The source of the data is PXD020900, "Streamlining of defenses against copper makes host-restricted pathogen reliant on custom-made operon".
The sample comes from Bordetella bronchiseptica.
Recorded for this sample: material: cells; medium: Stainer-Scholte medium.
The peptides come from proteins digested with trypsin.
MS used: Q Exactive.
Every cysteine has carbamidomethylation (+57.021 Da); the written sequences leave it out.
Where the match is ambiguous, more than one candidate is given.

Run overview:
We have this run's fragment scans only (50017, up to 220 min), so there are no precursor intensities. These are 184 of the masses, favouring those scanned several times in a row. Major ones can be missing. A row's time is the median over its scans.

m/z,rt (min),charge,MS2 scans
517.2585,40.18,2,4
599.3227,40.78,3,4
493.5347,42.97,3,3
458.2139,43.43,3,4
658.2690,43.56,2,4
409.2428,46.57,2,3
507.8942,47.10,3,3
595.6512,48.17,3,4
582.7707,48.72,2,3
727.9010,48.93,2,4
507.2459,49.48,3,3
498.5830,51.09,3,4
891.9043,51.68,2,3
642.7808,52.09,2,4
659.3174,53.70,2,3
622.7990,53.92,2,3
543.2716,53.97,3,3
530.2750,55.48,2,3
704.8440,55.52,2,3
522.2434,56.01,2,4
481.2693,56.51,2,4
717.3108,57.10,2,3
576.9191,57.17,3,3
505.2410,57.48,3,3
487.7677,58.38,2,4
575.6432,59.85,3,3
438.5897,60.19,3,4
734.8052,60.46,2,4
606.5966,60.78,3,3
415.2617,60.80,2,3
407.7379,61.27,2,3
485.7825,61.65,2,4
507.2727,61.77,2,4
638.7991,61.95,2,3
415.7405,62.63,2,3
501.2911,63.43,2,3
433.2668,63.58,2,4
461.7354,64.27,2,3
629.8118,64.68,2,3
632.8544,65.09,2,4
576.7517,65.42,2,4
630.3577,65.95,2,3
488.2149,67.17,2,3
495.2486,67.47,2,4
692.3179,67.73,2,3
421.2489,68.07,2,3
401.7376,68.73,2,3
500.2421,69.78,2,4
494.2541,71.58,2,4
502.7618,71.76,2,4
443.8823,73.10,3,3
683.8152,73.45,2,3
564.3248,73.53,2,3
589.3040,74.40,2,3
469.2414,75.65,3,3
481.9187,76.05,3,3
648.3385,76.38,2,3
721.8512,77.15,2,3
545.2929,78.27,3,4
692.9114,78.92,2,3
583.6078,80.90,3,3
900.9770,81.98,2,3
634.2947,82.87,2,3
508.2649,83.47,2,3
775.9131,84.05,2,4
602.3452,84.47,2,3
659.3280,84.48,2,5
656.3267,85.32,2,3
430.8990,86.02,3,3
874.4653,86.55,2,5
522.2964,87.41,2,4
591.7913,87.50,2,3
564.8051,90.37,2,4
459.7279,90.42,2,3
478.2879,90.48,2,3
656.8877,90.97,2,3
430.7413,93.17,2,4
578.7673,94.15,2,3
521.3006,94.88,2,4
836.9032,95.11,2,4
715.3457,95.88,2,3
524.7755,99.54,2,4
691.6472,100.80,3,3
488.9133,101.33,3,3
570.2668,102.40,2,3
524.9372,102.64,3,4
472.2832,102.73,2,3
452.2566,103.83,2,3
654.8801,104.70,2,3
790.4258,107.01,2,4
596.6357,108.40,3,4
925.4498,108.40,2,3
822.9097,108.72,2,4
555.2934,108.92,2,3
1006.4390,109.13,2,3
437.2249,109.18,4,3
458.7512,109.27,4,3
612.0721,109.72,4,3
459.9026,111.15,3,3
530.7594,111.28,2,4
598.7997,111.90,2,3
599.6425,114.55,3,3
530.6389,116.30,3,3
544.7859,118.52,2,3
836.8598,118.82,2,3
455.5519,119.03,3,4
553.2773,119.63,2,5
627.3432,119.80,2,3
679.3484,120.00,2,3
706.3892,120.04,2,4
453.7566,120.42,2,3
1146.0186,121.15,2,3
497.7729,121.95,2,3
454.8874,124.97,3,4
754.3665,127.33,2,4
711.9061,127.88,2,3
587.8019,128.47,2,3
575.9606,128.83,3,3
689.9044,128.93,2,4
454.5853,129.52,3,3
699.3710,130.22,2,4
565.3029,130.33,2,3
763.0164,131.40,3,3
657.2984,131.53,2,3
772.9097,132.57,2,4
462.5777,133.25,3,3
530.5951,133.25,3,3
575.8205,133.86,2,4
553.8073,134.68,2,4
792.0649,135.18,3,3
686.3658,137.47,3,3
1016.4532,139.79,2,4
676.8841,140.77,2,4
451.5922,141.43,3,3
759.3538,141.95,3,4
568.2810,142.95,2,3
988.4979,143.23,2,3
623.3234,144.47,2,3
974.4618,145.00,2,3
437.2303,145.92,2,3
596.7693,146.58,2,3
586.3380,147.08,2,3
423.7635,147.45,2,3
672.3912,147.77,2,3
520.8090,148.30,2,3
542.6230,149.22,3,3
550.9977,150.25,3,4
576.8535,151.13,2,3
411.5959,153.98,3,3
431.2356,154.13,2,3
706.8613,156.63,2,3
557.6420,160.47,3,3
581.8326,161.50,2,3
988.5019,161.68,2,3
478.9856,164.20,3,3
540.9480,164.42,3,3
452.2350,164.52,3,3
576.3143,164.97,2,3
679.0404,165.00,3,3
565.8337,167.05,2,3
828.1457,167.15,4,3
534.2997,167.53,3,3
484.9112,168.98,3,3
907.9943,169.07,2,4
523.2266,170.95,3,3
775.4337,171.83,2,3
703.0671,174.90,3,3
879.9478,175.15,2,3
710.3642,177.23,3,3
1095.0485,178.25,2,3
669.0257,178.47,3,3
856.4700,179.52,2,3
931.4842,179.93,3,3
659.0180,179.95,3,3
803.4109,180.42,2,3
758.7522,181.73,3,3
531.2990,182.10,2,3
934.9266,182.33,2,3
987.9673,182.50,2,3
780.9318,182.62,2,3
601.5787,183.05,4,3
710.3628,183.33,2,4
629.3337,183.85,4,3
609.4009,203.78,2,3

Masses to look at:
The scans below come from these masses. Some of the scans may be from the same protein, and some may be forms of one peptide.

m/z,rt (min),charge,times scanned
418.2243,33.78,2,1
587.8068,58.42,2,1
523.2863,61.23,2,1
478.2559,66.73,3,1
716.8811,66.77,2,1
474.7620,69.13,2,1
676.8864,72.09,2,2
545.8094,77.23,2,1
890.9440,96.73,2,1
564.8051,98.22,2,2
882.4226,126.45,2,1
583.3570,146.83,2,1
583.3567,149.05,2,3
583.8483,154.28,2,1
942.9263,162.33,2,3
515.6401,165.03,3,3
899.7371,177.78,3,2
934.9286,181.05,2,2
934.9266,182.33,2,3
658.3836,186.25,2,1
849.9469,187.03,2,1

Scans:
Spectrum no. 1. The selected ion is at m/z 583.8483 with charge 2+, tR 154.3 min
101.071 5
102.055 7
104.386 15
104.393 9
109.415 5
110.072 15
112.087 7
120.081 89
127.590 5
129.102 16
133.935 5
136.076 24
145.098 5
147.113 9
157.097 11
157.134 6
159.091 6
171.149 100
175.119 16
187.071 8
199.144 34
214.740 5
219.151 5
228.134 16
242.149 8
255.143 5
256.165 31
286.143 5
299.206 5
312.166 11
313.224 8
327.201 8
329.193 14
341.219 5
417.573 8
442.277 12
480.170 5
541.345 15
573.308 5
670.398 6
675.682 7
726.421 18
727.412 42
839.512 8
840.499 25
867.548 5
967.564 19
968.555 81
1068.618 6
Ions assigned: 112.087 (immonium R-NH3), 129.102 (internal VG-CO), 157.097 (internal VG), 171.149 (a2), 175.119 (y1), 187.071 (internal GQ(deam)), 199.144 (b2), 228.134 (internal VGA), 242.149 (internal GAL), 255.143 (y2-NH3), 256.165 (b3), 299.206 (a4), 312.166 (y3-NH3), 327.201 (b4), 329.193 (y3), 341.219 (internal VGAL), 442.277 (y4), 541.345 (y5), 727.412 (y7), 840.499 (y8), 968.555 (y10)
Candidate peptides:
1. VVGALGQ(deam)VLGPR, 0.98
From: Large ribosomal subunit protein uL1 (rplA, Q7WRE2)

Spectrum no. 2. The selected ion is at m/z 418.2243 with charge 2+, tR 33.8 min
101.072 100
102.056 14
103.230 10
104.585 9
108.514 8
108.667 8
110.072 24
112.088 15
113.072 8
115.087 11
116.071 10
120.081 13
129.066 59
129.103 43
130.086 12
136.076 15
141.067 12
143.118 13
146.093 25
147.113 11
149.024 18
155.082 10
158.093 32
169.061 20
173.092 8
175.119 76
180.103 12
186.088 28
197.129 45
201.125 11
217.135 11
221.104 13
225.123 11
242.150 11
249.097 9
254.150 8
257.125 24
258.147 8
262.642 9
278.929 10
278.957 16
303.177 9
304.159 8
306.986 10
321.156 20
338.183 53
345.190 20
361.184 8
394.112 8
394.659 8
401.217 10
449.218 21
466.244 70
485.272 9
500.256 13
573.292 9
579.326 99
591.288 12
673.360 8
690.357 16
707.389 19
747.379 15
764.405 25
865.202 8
Ions assigned: 101.072 (a2), 112.088 (immonium R-NH3), 129.066 (b2), 136.076 (immonium Y), 158.093 (y1-NH3), 175.119 (y1), 186.088 (internal GQ), 242.150 (internal QI), 257.125 (b3), 321.156 (y2-NH3), 338.183 (y2), 449.218 (y3-NH3), 466.244 (y3), 579.326 (y4), 690.357 (y5-NH3), 707.389 (y5), 747.379 (y6-NH3), 764.405 (y6)
Candidate peptides:
1. AGQIQYR, 0.99
From: Large ribosomal subunit protein uL1 (rplA, Q7WRE2)

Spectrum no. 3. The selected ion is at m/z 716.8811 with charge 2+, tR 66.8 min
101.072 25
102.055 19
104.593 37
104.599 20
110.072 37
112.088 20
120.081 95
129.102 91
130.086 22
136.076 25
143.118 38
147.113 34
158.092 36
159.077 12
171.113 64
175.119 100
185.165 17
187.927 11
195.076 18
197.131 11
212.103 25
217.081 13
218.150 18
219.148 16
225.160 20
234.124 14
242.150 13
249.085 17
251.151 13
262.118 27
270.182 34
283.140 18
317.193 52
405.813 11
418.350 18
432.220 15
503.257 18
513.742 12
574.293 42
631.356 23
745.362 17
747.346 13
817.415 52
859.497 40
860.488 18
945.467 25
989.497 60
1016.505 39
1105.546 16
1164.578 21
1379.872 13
Ions assigned: 101.072 (immonium Q), 102.055 (immonium E), 112.088 (immonium R-NH3), 120.081 (immonium F), 143.118 (a2), 158.092 (y1-NH3), 171.113 (b2), 175.119 (y1), 270.182 (b3), 317.193 (y3), 432.220 (y4), 503.257 (y5), 631.356 (y6), 817.415 (y8), 945.467 (y9), 1016.505 (y10)
Candidate peptides:
1. VAVFAQGEKADAAR, 0.99
From: Large ribosomal subunit protein uL1 (rplA, Q7WRE2)

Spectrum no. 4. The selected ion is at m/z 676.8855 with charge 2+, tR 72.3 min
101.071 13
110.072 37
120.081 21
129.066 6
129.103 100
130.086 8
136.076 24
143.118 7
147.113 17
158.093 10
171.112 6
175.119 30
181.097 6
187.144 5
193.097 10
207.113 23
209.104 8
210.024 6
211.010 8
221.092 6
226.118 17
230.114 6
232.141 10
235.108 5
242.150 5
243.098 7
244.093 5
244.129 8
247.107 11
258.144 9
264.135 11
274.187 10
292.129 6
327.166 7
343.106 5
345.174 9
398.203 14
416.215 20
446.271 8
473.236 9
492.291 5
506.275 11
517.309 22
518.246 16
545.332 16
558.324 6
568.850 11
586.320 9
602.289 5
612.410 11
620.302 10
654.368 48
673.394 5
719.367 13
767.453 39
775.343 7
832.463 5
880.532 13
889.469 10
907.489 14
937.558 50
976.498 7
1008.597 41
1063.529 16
Ions assigned: 101.071 (internal AG-CO), 110.072 (immonium H), 129.066 (internal AG), 143.118 (internal GI-CO), 158.093 (y1-NH3), 171.112 (internal GI), 175.119 (y1), 209.104 (internal HA), 232.141 (y2), 242.150 (internal AGI), 244.129 (internal DK), 327.166 (b3-H2O), 345.174 (b3), 398.203 (b4-H2O), 416.215 (b4), 446.271 (y4), 473.236 (b5), 517.309 (y5), 558.324 (a6), 568.850 (y11++), 586.320 (b6), 654.368 (y6), 767.453 (y7), 880.532 (y8), 937.558 (y9), 1008.597 (y10)
Candidate peptides:
1. TDKAGIIHATIGR, 0.99
From: Large ribosomal subunit protein uL1 (rplA, Q7WRE2)

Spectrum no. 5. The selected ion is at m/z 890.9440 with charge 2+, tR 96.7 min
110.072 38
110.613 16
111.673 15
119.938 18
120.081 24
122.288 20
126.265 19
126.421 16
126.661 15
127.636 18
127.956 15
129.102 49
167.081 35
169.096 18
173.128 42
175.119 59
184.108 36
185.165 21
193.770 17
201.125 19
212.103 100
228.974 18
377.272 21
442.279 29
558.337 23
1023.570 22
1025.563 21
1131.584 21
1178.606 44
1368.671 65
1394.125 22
Ions assigned: no ion series assigned
Candidate peptides: unknown

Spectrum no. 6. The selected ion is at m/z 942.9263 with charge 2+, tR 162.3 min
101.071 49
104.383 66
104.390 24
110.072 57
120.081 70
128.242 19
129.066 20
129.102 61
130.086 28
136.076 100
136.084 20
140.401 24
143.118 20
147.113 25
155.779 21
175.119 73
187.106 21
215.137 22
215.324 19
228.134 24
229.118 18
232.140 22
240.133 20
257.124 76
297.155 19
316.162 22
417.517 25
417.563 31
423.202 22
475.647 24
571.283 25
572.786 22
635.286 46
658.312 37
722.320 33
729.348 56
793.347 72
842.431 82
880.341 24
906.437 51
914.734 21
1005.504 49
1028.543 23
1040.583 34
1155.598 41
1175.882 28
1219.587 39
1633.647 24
Ions assigned: 101.071 (a2), 120.081 (immonium F), 129.066 (b2), 175.119 (y1), 257.124 (b3), 423.202 (y3), 571.283 (y5-CH4SO), 635.286 (y5), 658.312 (y6-CH4SO), 722.320 (y6), 729.348 (y7-CH4SO), 793.347 (y7), 842.431 (y8-CH4SO), 880.341 (b8), 906.437 (y8), 1005.504 (y9), 1155.598 (y11-CH4SO), 1219.587 (y11)
Candidate peptides:
1. AGQM(ox)DFDVVIASPDTM(ox)R, 0.99
From: Large ribosomal subunit protein uL1 (rplA, Q7WRE2)

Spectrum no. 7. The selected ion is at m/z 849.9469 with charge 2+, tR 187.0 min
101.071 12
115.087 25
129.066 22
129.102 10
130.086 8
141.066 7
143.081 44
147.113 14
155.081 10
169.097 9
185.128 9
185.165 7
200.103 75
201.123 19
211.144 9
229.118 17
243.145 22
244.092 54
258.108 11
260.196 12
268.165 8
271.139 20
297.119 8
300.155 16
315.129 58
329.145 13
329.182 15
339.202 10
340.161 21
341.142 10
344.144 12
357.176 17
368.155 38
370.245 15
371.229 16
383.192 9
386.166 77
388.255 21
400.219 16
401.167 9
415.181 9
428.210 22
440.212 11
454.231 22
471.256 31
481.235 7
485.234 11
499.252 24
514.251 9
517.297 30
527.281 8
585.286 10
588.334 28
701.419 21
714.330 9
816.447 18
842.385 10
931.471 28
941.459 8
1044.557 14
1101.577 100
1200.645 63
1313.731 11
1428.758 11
Ions assigned: 101.071 (immonium Q), 115.087 (a2), 129.066 (internal AG), 129.102 (y1-H2O), 130.086 (y1-NH3), 143.081 (b2), 147.113 (y1), 185.128 (internal LA), 200.103 (b3), 201.123 (internal DI-CO), 229.118 (internal DI), 243.145 (a4), 244.092 (internal GAD), 258.108 (internal EQ), 260.196 (y2), 271.139 (b4), 300.155 (internal ADI), 315.129 (internal AGAD), 329.145 (internal AEQ), 344.144 (internal LDD), 357.176 (internal GADI), 368.155 (b5-H2O), 370.245 (y3-H2O), 371.229 (y3-NH3), 386.166 (b5), 388.255 (y3), 401.167 (internal GLDD), 415.181 (internal DDLA), 471.256 (a6), 481.235 (b6-H2O), 499.252 (b6), 517.297 (y4), 588.334 (y5), 701.419 (y6), 816.447 (y7), 931.471 (y8), 1044.557 (y9), 1101.577 (y10), 1200.645 (y11), 1313.731 (y12), 1428.758 (y13)
Candidate peptides:
1. AAGADIVGLDDLAEQIK, 0.99
From: Large ribosomal subunit protein uL1 (rplA, Q7WRE2)

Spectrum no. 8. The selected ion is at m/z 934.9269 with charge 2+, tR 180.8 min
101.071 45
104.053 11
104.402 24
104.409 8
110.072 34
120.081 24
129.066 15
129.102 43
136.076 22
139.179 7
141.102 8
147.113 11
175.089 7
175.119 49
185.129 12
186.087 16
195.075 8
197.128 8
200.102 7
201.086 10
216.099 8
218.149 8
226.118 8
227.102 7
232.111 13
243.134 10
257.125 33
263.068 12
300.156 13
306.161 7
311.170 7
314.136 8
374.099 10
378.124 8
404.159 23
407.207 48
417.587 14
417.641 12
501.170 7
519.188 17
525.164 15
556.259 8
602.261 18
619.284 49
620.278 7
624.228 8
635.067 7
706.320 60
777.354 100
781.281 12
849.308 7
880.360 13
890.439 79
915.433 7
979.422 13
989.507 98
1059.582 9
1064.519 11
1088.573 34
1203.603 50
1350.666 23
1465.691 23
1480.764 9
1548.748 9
Compared with scan 6, the neutral mass is about 16.00 Da lighter. Shared peaks include that scan's b2, b3 and y1. Moved by the same mass: scan 6's y3 to 407.207, y5 to 619.284, y6 to 706.320, y7 to 777.354, y8 to 890.439.
Ions assigned: 101.071 (a2), 104.053 (immonium M), 120.081 (immonium F), 129.066 (b2), 175.119 (y1), 185.129 (internal IA), 186.087 (internal GQ), 257.125 (b3), 263.068 (internal M(ox)D), 306.161 (y2), 314.136 (internal PDT), 404.159 (b4), 407.207 (y3), 501.170 (b5-H2O), 519.188 (b5), 525.164 (internal M(ox)DFD), 602.261 (y5-NH3), 619.284 (y5), 706.320 (y6), 777.354 (y7), 781.281 (b7), 890.439 (y8), 979.422 (b9), 989.507 (y9), 1088.573 (y10), 1203.603 (y11), 1350.666 (y12), 1465.691 (y13)
Candidate peptides:
1. AGQM(ox)DFDVVIASPDTMR, 0.99
From: Large ribosomal subunit protein uL1 (rplA, Q7WRE2)

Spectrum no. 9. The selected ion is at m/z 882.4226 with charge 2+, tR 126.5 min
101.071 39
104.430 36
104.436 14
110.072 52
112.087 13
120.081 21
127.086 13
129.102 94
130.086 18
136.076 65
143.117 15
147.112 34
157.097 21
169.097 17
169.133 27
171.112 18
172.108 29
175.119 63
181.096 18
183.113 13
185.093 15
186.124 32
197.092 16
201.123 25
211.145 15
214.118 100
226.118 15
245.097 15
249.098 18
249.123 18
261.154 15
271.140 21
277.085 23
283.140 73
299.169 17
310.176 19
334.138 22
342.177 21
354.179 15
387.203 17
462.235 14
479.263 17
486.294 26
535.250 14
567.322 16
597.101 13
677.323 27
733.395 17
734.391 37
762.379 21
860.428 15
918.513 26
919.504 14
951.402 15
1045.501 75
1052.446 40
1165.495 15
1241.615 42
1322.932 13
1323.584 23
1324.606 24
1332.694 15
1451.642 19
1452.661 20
Ions assigned: 129.102 (y1-H2O), 130.086 (y1-NH3), 136.076 (immonium Y), 147.112 (y1), 186.124 (a2), 197.092 (b2-NH3), 214.118 (b2), 261.154 (y2), 271.140 (internal NVG), 342.177 (internal NVGA), 677.323 (y6), 951.402 (y8), 1052.446 (y9), 1323.584 (y12), 1451.642 (y14)
Candidate peptides:
1. VNVGAGTITCNYD(-h2o)GVNK, 0.85
From: Bifunctional protein GlmU (glmU, Q7WE21)

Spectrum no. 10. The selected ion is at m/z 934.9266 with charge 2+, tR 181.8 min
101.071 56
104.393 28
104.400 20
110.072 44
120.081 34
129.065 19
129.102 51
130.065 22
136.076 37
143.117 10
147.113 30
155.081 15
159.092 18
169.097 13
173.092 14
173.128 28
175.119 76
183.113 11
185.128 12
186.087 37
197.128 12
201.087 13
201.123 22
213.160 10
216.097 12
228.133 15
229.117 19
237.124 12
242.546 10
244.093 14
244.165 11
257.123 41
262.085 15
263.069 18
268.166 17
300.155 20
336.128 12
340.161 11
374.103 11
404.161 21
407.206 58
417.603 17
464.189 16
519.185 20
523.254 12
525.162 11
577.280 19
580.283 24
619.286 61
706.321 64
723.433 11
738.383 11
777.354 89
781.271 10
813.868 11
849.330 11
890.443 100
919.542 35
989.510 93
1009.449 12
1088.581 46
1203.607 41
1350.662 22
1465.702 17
Same precursor as scan 8. Recurring here: scan 8's y6, y7, y8, y9, y10, y11, y12 and y13.
Ions assigned: 101.071 (a2), 120.081 (immonium F), 129.065 (b2), 175.119 (y1), 185.128 (internal IA), 186.087 (internal GQ), 213.160 (internal VI), 257.123 (b3), 263.069 (internal M(ox)D), 340.161 (b4-CH4SO), 404.161 (b4), 407.206 (y3), 519.185 (b5), 525.162 (internal M(ox)DFD), 619.286 (y5), 706.321 (y6), 777.354 (y7), 781.271 (b7), 890.443 (y8), 989.510 (y9), 1088.581 (y10), 1203.607 (y11), 1350.662 (y12), 1465.702 (y13)
Candidate peptides:
1. AGQM(ox)DFDVVIASPDTMR, 0.99
From: Large ribosomal subunit protein uL1 (rplA, Q7WRE2)

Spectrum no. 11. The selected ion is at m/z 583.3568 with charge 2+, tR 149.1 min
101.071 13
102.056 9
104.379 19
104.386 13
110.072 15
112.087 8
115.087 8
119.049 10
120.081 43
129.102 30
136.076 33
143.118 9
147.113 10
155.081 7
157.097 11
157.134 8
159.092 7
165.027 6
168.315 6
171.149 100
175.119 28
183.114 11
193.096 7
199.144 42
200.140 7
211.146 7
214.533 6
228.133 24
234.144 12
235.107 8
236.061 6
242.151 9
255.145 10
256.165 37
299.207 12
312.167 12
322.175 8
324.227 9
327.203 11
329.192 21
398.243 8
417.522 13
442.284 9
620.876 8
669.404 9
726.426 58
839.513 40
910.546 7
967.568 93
Compared with scan 1, this peptide measures about 0.98 Da lighter. The peaks in common include that scan's b2, b3, b4, y1 and y3. Shifted by that mass: scan 1's y7 to 726.426, y8 to 839.513, y10 to 967.568.
Ions assigned: 101.071 (immonium Q), 112.087 (immonium R-NH3), 129.102 (internal VG-CO), 155.081 (internal GP), 157.097 (internal VG), 171.149 (a2), 175.119 (y1), 199.144 (b2), 200.140 (internal QV-CO), 228.133 (internal QV), 242.151 (internal GAL), 255.145 (y2-NH3), 256.165 (b3), 299.207 (a4), 312.167 (y3-NH3), 327.203 (b4), 329.192 (y3), 398.243 (internal LGQV), 669.404 (y6), 726.426 (y7), 839.513 (y8), 910.546 (y9), 967.568 (y10)
Candidate peptides:
1. VVGALGQVLGPR, 0.99
From: Large ribosomal subunit protein uL1 (rplA, Q7WRE2)

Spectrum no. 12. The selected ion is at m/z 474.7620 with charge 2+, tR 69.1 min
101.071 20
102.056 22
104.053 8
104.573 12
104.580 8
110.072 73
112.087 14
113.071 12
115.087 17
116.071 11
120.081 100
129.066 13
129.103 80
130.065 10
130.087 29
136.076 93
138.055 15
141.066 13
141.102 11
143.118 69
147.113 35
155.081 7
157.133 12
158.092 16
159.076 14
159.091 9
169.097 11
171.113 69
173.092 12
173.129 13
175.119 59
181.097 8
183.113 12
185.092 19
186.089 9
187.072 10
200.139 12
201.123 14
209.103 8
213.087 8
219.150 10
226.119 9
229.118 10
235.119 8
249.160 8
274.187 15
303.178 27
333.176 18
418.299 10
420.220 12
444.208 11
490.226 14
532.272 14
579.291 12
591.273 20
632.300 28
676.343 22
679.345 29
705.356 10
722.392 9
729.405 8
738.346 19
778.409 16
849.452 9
Relative to scan 3, this peptide measures about 484.24 Da lighter. The peaks in common include that scan's b2. Shifted by that mass: scan 3's y6 to 147.113 (y1 here), y8 to 333.176 (y3 here), y10 to 532.272 (y5 here).
Ions assigned: 101.071 (immonium Q), 102.056 (immonium E), 120.081 (immonium F), 129.103 (y1-H2O), 130.087 (y1-NH3), 143.118 (a2), 147.113 (y1), 171.113 (b2), 333.176 (y3), 444.208 (y4-NH3), 532.272 (y5), 679.345 (y6), 778.409 (y7), 849.452 (y8)
Candidate peptides:
1. VAVFAQGEK, 0.99
From: Large ribosomal subunit protein uL1 (rplA, Q7WRE2)

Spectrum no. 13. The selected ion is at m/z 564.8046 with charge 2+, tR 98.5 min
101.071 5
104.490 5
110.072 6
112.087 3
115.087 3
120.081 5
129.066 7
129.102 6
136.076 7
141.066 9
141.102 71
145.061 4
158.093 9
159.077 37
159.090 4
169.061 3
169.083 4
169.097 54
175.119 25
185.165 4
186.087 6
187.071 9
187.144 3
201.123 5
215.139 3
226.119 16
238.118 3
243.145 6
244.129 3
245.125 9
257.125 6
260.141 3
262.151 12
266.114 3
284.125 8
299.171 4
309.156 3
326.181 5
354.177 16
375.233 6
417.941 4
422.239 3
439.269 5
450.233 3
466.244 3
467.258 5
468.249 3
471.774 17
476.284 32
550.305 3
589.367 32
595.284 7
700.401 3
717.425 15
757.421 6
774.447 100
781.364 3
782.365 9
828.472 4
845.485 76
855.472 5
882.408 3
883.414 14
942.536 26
Ions assigned: 101.071 (immonium Q), 112.087 (immonium R-NH3), 129.066 (internal AG), 141.102 (internal AP-CO), 158.093 (y1-NH3), 159.077 (a2), 169.061 (b2-H2O), 169.097 (internal AP), 175.119 (y1), 186.087 (internal GQ), 187.071 (b2), 187.144 (internal LT-CO), 201.123 (internal IS), 215.139 (internal LT), 226.119 (internal PAG), 245.125 (y2-NH3), 257.125 (internal AGQ), 262.151 (y2), 266.114 (b3-H2O), 284.125 (b3), 299.171 (internal GQL), 354.177 (internal PAGQ), 375.233 (y3), 467.258 (internal PAGQL), 471.774 (y9++), 476.284 (y4), 589.367 (y5), 700.401 (y6-NH3), 717.425 (y6), 757.421 (y7-NH3), 774.447 (y7), 845.485 (y8), 942.536 (y9)
Candidate peptides:
1. DAPAGQLTISR, 0.99
From: Bifunctional protein GlmU (glmU, Q7WE21)
Looks chimeric with: SGVTWEQYR [z=2] - 145.061 (b2), 244.129 (b3), 466.244 (y3), 595.284 (y4), 781.364 (y5), 882.408 (y6)

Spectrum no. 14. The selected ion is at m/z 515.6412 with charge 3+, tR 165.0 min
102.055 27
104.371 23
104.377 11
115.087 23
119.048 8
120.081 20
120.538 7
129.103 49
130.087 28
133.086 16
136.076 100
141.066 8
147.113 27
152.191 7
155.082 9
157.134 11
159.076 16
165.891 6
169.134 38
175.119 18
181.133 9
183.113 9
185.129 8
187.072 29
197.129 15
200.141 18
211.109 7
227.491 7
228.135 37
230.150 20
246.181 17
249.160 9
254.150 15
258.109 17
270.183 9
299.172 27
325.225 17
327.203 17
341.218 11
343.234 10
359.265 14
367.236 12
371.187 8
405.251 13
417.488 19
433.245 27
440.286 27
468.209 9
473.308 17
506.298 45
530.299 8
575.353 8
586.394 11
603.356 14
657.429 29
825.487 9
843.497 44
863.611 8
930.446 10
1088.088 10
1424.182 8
Ions assigned: 102.055 (immonium E), 129.103 (y1-H2O), 130.087 (y1-NH3), 136.076 (immonium Y), 147.113 (y1), 230.150 (b2), 246.181 (y2), 254.150 (internal PVG), 258.109 (internal GEA), 299.172 (internal ALN), 325.225 (b3-H2O), 327.203 (internal NLV), 341.218 (internal LNL), 343.234 (b3), 359.265 (y3), 405.251 (internal KLY), 440.286 (internal LNLV), 473.308 (y4), 506.298 (b4), 575.353 (a5), 586.394 (y5), 603.356 (b5), 657.429 (y6), 825.487 (y8-H2O), 843.497 (y8)
Candidate peptides:
1. TKLYPVGEALNLVK, 0.99
From: Large ribosomal subunit protein uL1 (rplA, Q7WRE2)

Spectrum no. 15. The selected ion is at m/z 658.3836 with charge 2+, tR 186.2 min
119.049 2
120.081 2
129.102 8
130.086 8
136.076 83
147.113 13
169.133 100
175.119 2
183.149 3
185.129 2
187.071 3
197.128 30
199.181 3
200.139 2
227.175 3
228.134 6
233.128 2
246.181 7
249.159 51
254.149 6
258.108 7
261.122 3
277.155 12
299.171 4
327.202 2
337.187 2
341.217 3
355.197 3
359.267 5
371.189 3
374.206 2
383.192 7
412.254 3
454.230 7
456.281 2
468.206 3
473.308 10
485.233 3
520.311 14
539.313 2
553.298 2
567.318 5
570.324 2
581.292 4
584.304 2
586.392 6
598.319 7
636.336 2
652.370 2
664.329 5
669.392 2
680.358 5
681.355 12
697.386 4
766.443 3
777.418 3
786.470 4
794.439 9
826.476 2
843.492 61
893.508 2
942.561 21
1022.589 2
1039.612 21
Compared with scan 14, this peptide measures about 229.15 Da lighter. Recurring here: that scan's y1, y2, y3, y4, y5 and y8. Moved by the same mass: scan 14's b4 to 277.155 (b2 here), b5 to 374.206 (b3 here).
Ions assigned: 129.102 (y1-H2O), 130.086 (y1-NH3), 136.076 (immonium Y), 147.113 (y1), 169.133 (internal PV-CO), 185.129 (internal AL), 187.071 (internal GE), 197.128 (internal PV), 200.139 (internal LN-CO), 228.134 (internal LN), 233.128 (internal YP-CO), 246.181 (y2), 249.159 (a2), 254.149 (internal PVG), 258.108 (internal GEA), 261.122 (internal YP), 277.155 (b2), 299.171 (internal ALN), 327.202 (internal NLV), 341.217 (internal LNL), 359.267 (y3), 371.189 (internal GEAL), 374.206 (b3), 383.192 (internal PVGE), 412.254 (internal ALNL), 454.230 (internal PVGEA), 456.281 (y4-NH3), 473.308 (y4), 520.311 (y10++), 586.392 (y5), 786.470 (y7), 843.492 (y8), 942.561 (y9), 1022.589 (y10-NH3), 1039.612 (y10)
Candidate peptides:
1. LYPVGEALNLVK, 0.99
From: Large ribosomal subunit protein uL1 (rplA, Q7WRE2)

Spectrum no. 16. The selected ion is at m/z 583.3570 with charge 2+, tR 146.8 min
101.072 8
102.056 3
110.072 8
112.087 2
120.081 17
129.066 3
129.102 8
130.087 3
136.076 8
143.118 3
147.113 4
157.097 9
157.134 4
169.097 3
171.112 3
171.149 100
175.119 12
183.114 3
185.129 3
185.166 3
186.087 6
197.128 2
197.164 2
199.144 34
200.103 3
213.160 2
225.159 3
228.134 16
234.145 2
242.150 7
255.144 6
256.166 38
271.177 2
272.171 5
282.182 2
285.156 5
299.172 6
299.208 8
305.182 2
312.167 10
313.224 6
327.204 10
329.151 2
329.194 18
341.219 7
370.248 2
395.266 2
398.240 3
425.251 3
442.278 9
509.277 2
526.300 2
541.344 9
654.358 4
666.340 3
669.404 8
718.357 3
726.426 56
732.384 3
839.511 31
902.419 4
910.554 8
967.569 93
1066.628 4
Same precursor as scan 11, but 2 min earlier. Recurring here: scan 11's b4, y1, y3, y6, y7, y8, y9 and y10.
Ions assigned: 101.072 (immonium Q), 112.087 (immonium R-NH3), 129.066 (internal GA), 129.102 (internal VG-CO), 143.118 (internal LG-CO), 157.097 (internal VG), 157.134 (internal AL-CO), 171.112 (internal LG), 171.149 (a2), 175.119 (y1), 185.129 (internal AL), 185.166 (internal VL-CO), 186.087 (internal GQ), 199.144 (b2), 213.160 (internal VL), 228.134 (internal QV), 242.150 (internal GAL), 255.144 (y2-NH3), 256.166 (b3), 272.171 (y2), 285.156 (internal GQV), 299.172 (internal LGQ), 299.208 (a4), 312.167 (y3-NH3), 327.204 (b4), 329.194 (y3), 341.219 (internal QVL), 398.240 (internal LGQV), 425.251 (y4-NH3), 442.278 (y4), 541.344 (y5), 669.404 (y6), 726.426 (y7), 839.511 (y8), 910.554 (y9), 967.569 (y10)
Candidate peptides:
1. VVGALGQVLGPR, 0.99
From: Large ribosomal subunit protein uL1 (rplA, Q7WRE2)

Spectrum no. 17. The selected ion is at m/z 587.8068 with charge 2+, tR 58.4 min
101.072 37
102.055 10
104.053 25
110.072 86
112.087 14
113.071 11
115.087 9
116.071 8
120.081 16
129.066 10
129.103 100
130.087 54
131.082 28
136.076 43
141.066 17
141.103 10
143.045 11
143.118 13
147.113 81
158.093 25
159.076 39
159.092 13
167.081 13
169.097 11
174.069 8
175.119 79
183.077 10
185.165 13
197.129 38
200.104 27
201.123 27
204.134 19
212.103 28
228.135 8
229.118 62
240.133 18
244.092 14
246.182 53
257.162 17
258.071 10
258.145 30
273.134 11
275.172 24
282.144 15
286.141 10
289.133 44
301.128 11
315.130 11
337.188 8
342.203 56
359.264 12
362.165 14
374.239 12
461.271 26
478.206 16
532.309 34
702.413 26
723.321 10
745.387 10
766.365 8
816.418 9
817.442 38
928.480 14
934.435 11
Ions assigned: 101.072 (immonium Q), 129.103 (y1-H2O), 130.087 (y1-NH3), 131.082 (a2), 141.066 (b2-H2O), 147.113 (y1), 159.076 (b2), 212.103 (b3-H2O), 257.162 (y2-H2O), 258.145 (y2-NH3), 275.172 (y2), 286.141 (internal DGI), 315.130 (internal AQD), 374.239 (y3), 461.271 (y4), 532.309 (y5), 702.413 (y7), 817.442 (y8), 928.480 (y9-NH3)
Candidate peptides:
1. ASAQDGIASVQK, 0.99
From: UPF0339 protein BB0445 (BB0445, Q7WQ88)

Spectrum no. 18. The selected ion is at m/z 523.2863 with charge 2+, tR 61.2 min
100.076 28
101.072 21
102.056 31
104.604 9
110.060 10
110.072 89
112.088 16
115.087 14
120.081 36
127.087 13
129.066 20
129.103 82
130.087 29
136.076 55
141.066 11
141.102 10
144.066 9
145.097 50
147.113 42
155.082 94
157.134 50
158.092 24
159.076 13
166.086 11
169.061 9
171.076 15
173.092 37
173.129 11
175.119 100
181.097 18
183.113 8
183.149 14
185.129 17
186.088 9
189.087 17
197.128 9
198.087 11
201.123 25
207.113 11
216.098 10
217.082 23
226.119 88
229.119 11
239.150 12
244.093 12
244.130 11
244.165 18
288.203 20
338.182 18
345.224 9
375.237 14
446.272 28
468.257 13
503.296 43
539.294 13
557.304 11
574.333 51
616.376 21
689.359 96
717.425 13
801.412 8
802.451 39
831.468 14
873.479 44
Ions assigned: 101.072 (immonium Q), 112.088 (immonium R-NH3), 145.097 (a2), 155.082 (b2-H2O), 158.092 (y1-NH3), 173.092 (b2), 175.119 (y1), 226.119 (b3-H2O), 244.130 (b3), 375.237 (y3), 446.272 (y4), 557.304 (y5-NH3), 574.333 (y5), 689.359 (y6), 802.451 (y7), 873.479 (y8)
Candidate peptides:
1. ATAIDQATVR, 0.99
From: Winged helix DNA-binding domain protein (L490_1547, A0ABR4R9G9)

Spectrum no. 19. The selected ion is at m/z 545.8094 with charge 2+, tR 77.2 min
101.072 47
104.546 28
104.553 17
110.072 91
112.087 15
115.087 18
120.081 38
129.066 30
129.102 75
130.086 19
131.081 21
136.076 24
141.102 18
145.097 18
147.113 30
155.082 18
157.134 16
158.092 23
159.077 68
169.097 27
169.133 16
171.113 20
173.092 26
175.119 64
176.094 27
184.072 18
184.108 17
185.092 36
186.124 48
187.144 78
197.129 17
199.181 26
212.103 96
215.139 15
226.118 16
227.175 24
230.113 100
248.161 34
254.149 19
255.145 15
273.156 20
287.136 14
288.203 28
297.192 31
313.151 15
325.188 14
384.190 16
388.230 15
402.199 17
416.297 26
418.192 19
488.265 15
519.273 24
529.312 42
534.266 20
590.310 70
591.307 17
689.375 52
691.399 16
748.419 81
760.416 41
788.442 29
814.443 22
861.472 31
Ions assigned: 101.072 (a2), 129.066 (b2), 129.102 (y1-H2O), 130.086 (y1-NH3), 147.113 (y1), 212.103 (b3-H2O), 230.113 (b3), 248.161 (y2), 287.136 (internal GAGT), 325.188 (b4-H2O), 691.399 (y7), 748.419 (y8)
Candidate peptides:
1. GATLGAGTTLTK, 0.99
From: Bifunctional protein GlmU (glmU, Q7WE21)

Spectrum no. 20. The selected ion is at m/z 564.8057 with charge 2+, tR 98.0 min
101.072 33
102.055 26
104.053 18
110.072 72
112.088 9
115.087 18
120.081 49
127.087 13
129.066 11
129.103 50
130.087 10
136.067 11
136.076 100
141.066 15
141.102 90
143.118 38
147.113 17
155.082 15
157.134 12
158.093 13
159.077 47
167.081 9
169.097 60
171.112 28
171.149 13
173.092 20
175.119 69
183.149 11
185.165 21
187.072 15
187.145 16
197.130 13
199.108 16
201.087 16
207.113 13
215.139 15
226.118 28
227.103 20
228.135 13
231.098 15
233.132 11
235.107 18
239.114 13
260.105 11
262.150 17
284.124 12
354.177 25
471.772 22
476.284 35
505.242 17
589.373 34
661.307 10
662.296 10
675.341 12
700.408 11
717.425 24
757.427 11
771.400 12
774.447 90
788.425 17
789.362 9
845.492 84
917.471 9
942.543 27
The same precursor as scan 13. Recurring here: that scan's y2, y4, y5, y6, y7, y8, y9 and y9++.
Ions assigned: 101.072 (immonium Q), 112.088 (immonium R-NH3), 158.093 (y1-NH3), 159.077 (a2), 175.119 (y1), 187.072 (b2), 226.118 (internal PAG), 262.150 (y2), 284.124 (b3), 354.177 (internal PAGQ), 471.772 (y9++), 476.284 (y4), 589.373 (y5), 700.408 (y6-NH3), 717.425 (y6), 757.427 (y7-NH3), 774.447 (y7), 845.492 (y8), 942.543 (y9)
Candidate peptides:
1. DAPAGQLTISR, 0.99
From: Bifunctional protein GlmU (glmU, Q7WE21)

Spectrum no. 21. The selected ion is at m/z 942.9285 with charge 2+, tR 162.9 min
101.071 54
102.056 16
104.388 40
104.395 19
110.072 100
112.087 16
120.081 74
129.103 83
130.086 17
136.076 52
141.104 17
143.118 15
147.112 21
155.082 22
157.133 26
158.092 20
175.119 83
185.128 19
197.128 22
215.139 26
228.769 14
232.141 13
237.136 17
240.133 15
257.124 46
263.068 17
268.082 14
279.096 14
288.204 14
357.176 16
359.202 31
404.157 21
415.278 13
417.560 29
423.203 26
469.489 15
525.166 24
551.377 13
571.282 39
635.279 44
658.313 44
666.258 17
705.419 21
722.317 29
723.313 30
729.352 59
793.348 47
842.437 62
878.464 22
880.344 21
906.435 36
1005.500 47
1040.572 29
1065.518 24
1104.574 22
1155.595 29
The same precursor as scan 6. Shared peaks include that scan's b8, y1, y3, y5, y6, y7, y8 and y9.
Ions assigned: 101.071 (a2), 112.087 (immonium R-NH3), 120.081 (immonium F), 158.092 (y1-NH3), 175.119 (y1), 257.124 (b3), 359.202 (y3-CH4SO), 404.157 (b4), 423.203 (y3), 525.166 (internal M(ox)DFD), 571.282 (y5-CH4SO), 635.279 (y5), 658.313 (y6-CH4SO), 666.258 (b6), 722.317 (y6), 729.352 (y7-CH4SO), 793.348 (y7), 842.437 (y8-CH4SO), 880.344 (b8), 906.435 (y8), 1005.500 (y9), 1040.572 (y10-CH4SO), 1104.574 (y10), 1155.595 (y11-CH4SO)
Candidate peptides:
1. AGQM(ox)DFDVVIASPDTM(ox)R, 0.99
From: Large ribosomal subunit protein uL1 (rplA, Q7WRE2)

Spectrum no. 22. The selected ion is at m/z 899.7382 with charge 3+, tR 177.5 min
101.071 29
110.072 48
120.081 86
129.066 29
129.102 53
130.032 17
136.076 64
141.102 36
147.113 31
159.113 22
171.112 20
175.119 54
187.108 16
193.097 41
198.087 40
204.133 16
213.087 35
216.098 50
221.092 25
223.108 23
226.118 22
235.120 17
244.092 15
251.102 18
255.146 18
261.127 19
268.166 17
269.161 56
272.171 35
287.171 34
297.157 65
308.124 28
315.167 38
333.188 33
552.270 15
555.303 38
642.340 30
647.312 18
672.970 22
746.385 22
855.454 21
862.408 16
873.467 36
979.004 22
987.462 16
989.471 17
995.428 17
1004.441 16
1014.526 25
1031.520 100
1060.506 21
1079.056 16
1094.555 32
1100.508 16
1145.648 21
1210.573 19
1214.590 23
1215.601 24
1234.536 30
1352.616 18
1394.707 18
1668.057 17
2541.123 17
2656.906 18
Ions assigned: no ion series assigned
Candidate peptides: no confident match

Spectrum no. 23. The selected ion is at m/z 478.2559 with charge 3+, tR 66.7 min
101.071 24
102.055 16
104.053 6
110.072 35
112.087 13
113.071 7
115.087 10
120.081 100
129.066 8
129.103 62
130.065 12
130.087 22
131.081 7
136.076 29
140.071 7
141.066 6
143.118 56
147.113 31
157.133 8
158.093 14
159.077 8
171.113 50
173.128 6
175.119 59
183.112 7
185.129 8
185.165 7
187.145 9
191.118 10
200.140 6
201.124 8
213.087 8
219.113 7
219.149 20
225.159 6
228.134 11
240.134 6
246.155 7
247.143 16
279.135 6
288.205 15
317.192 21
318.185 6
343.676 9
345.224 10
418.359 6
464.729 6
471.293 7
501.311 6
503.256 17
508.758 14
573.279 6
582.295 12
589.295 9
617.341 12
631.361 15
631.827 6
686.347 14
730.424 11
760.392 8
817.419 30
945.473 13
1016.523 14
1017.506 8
Same neutral mass as scan 3, in a different charge state and at about the same time. Shared peaks include that scan's b2, y1, y3, y5, y6, y8, y9 and y10.
Ions assigned: 101.071 (immonium Q), 102.055 (immonium E), 112.087 (immonium R-NH3), 120.081 (immonium F), 143.118 (a2), 158.093 (y1-NH3), 171.113 (b2), 175.119 (y1), 191.118 (internal FA-CO), 200.140 (internal KA), 219.113 (internal FA), 219.149 (internal VF-CO), 246.155 (y2), 247.143 (internal VF), 317.192 (y3), 464.729 (y9-NH3++), 503.256 (y5), 508.758 (y10++), 573.279 (y11-H2O++), 582.295 (y11++), 631.361 (y6), 631.827 (y12++), 760.392 (y7), 817.419 (y8), 945.473 (y9), 1016.523 (y10)
Candidate peptides:
1. VAVFAQGEKADAAR, 0.99
From: Large ribosomal subunit protein uL1 (rplA, Q7WRE2)

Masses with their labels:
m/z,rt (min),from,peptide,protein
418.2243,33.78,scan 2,AGQIQYR,rplA
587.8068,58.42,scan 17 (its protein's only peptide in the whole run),ASAQDGIASVQK,BB0445 (rests on one peptide)
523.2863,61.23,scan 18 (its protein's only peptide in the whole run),ATAIDQATVR,Winged helix DNA-binding domain protein (A0ABR4R9G9) (rests on one peptide)
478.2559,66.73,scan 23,VAVFAQGEKADAAR,rplA
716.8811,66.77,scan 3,VAVFAQGEKADAAR,rplA
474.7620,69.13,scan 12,VAVFAQGEK,rplA
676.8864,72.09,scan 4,TDKAGIIHATIGR,rplA
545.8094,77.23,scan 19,GATLGAGTTLTK,glmU
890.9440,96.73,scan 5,unlabelled,-
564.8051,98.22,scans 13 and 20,DAPAGQLTISR,glmU
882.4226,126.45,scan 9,VNVGAGTITCNYD(-h2o)GVNK,glmU
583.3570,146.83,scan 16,VVGALGQVLGPR,rplA
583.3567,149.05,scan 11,VVGALGQVLGPR,rplA
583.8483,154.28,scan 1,VVGALGQ(deam)VLGPR,rplA
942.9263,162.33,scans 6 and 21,AGQM(ox)DFDVVIASPDTM(ox)R,rplA
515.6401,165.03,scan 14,TKLYPVGEALNLVK,rplA
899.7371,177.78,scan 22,unlabelled,-
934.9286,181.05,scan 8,AGQM(ox)DFDVVIASPDTMR,rplA
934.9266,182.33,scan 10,AGQM(ox)DFDVVIASPDTMR,rplA
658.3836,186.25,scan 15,LYPVGEALNLVK,rplA
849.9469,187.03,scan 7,AAGADIVGLDDLAEQIK,rplA

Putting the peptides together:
- Scans 1, 2, 3, 4, 6, 7, 8, 10, 11, 12, 14, 15, 16, 21 and 23: 9 peptides of Large ribosomal subunit protein uL1 (rplA, Q7WRE2). These scans cover residues 18-31, 75-134 and 158-177 of its 232 residues.
- Scans 9, 13, 19 and 20: 3 peptides of Bifunctional protein GlmU (glmU, Q7WE21). These scans cover residues 377-393 and 419-441 of its 457 residues.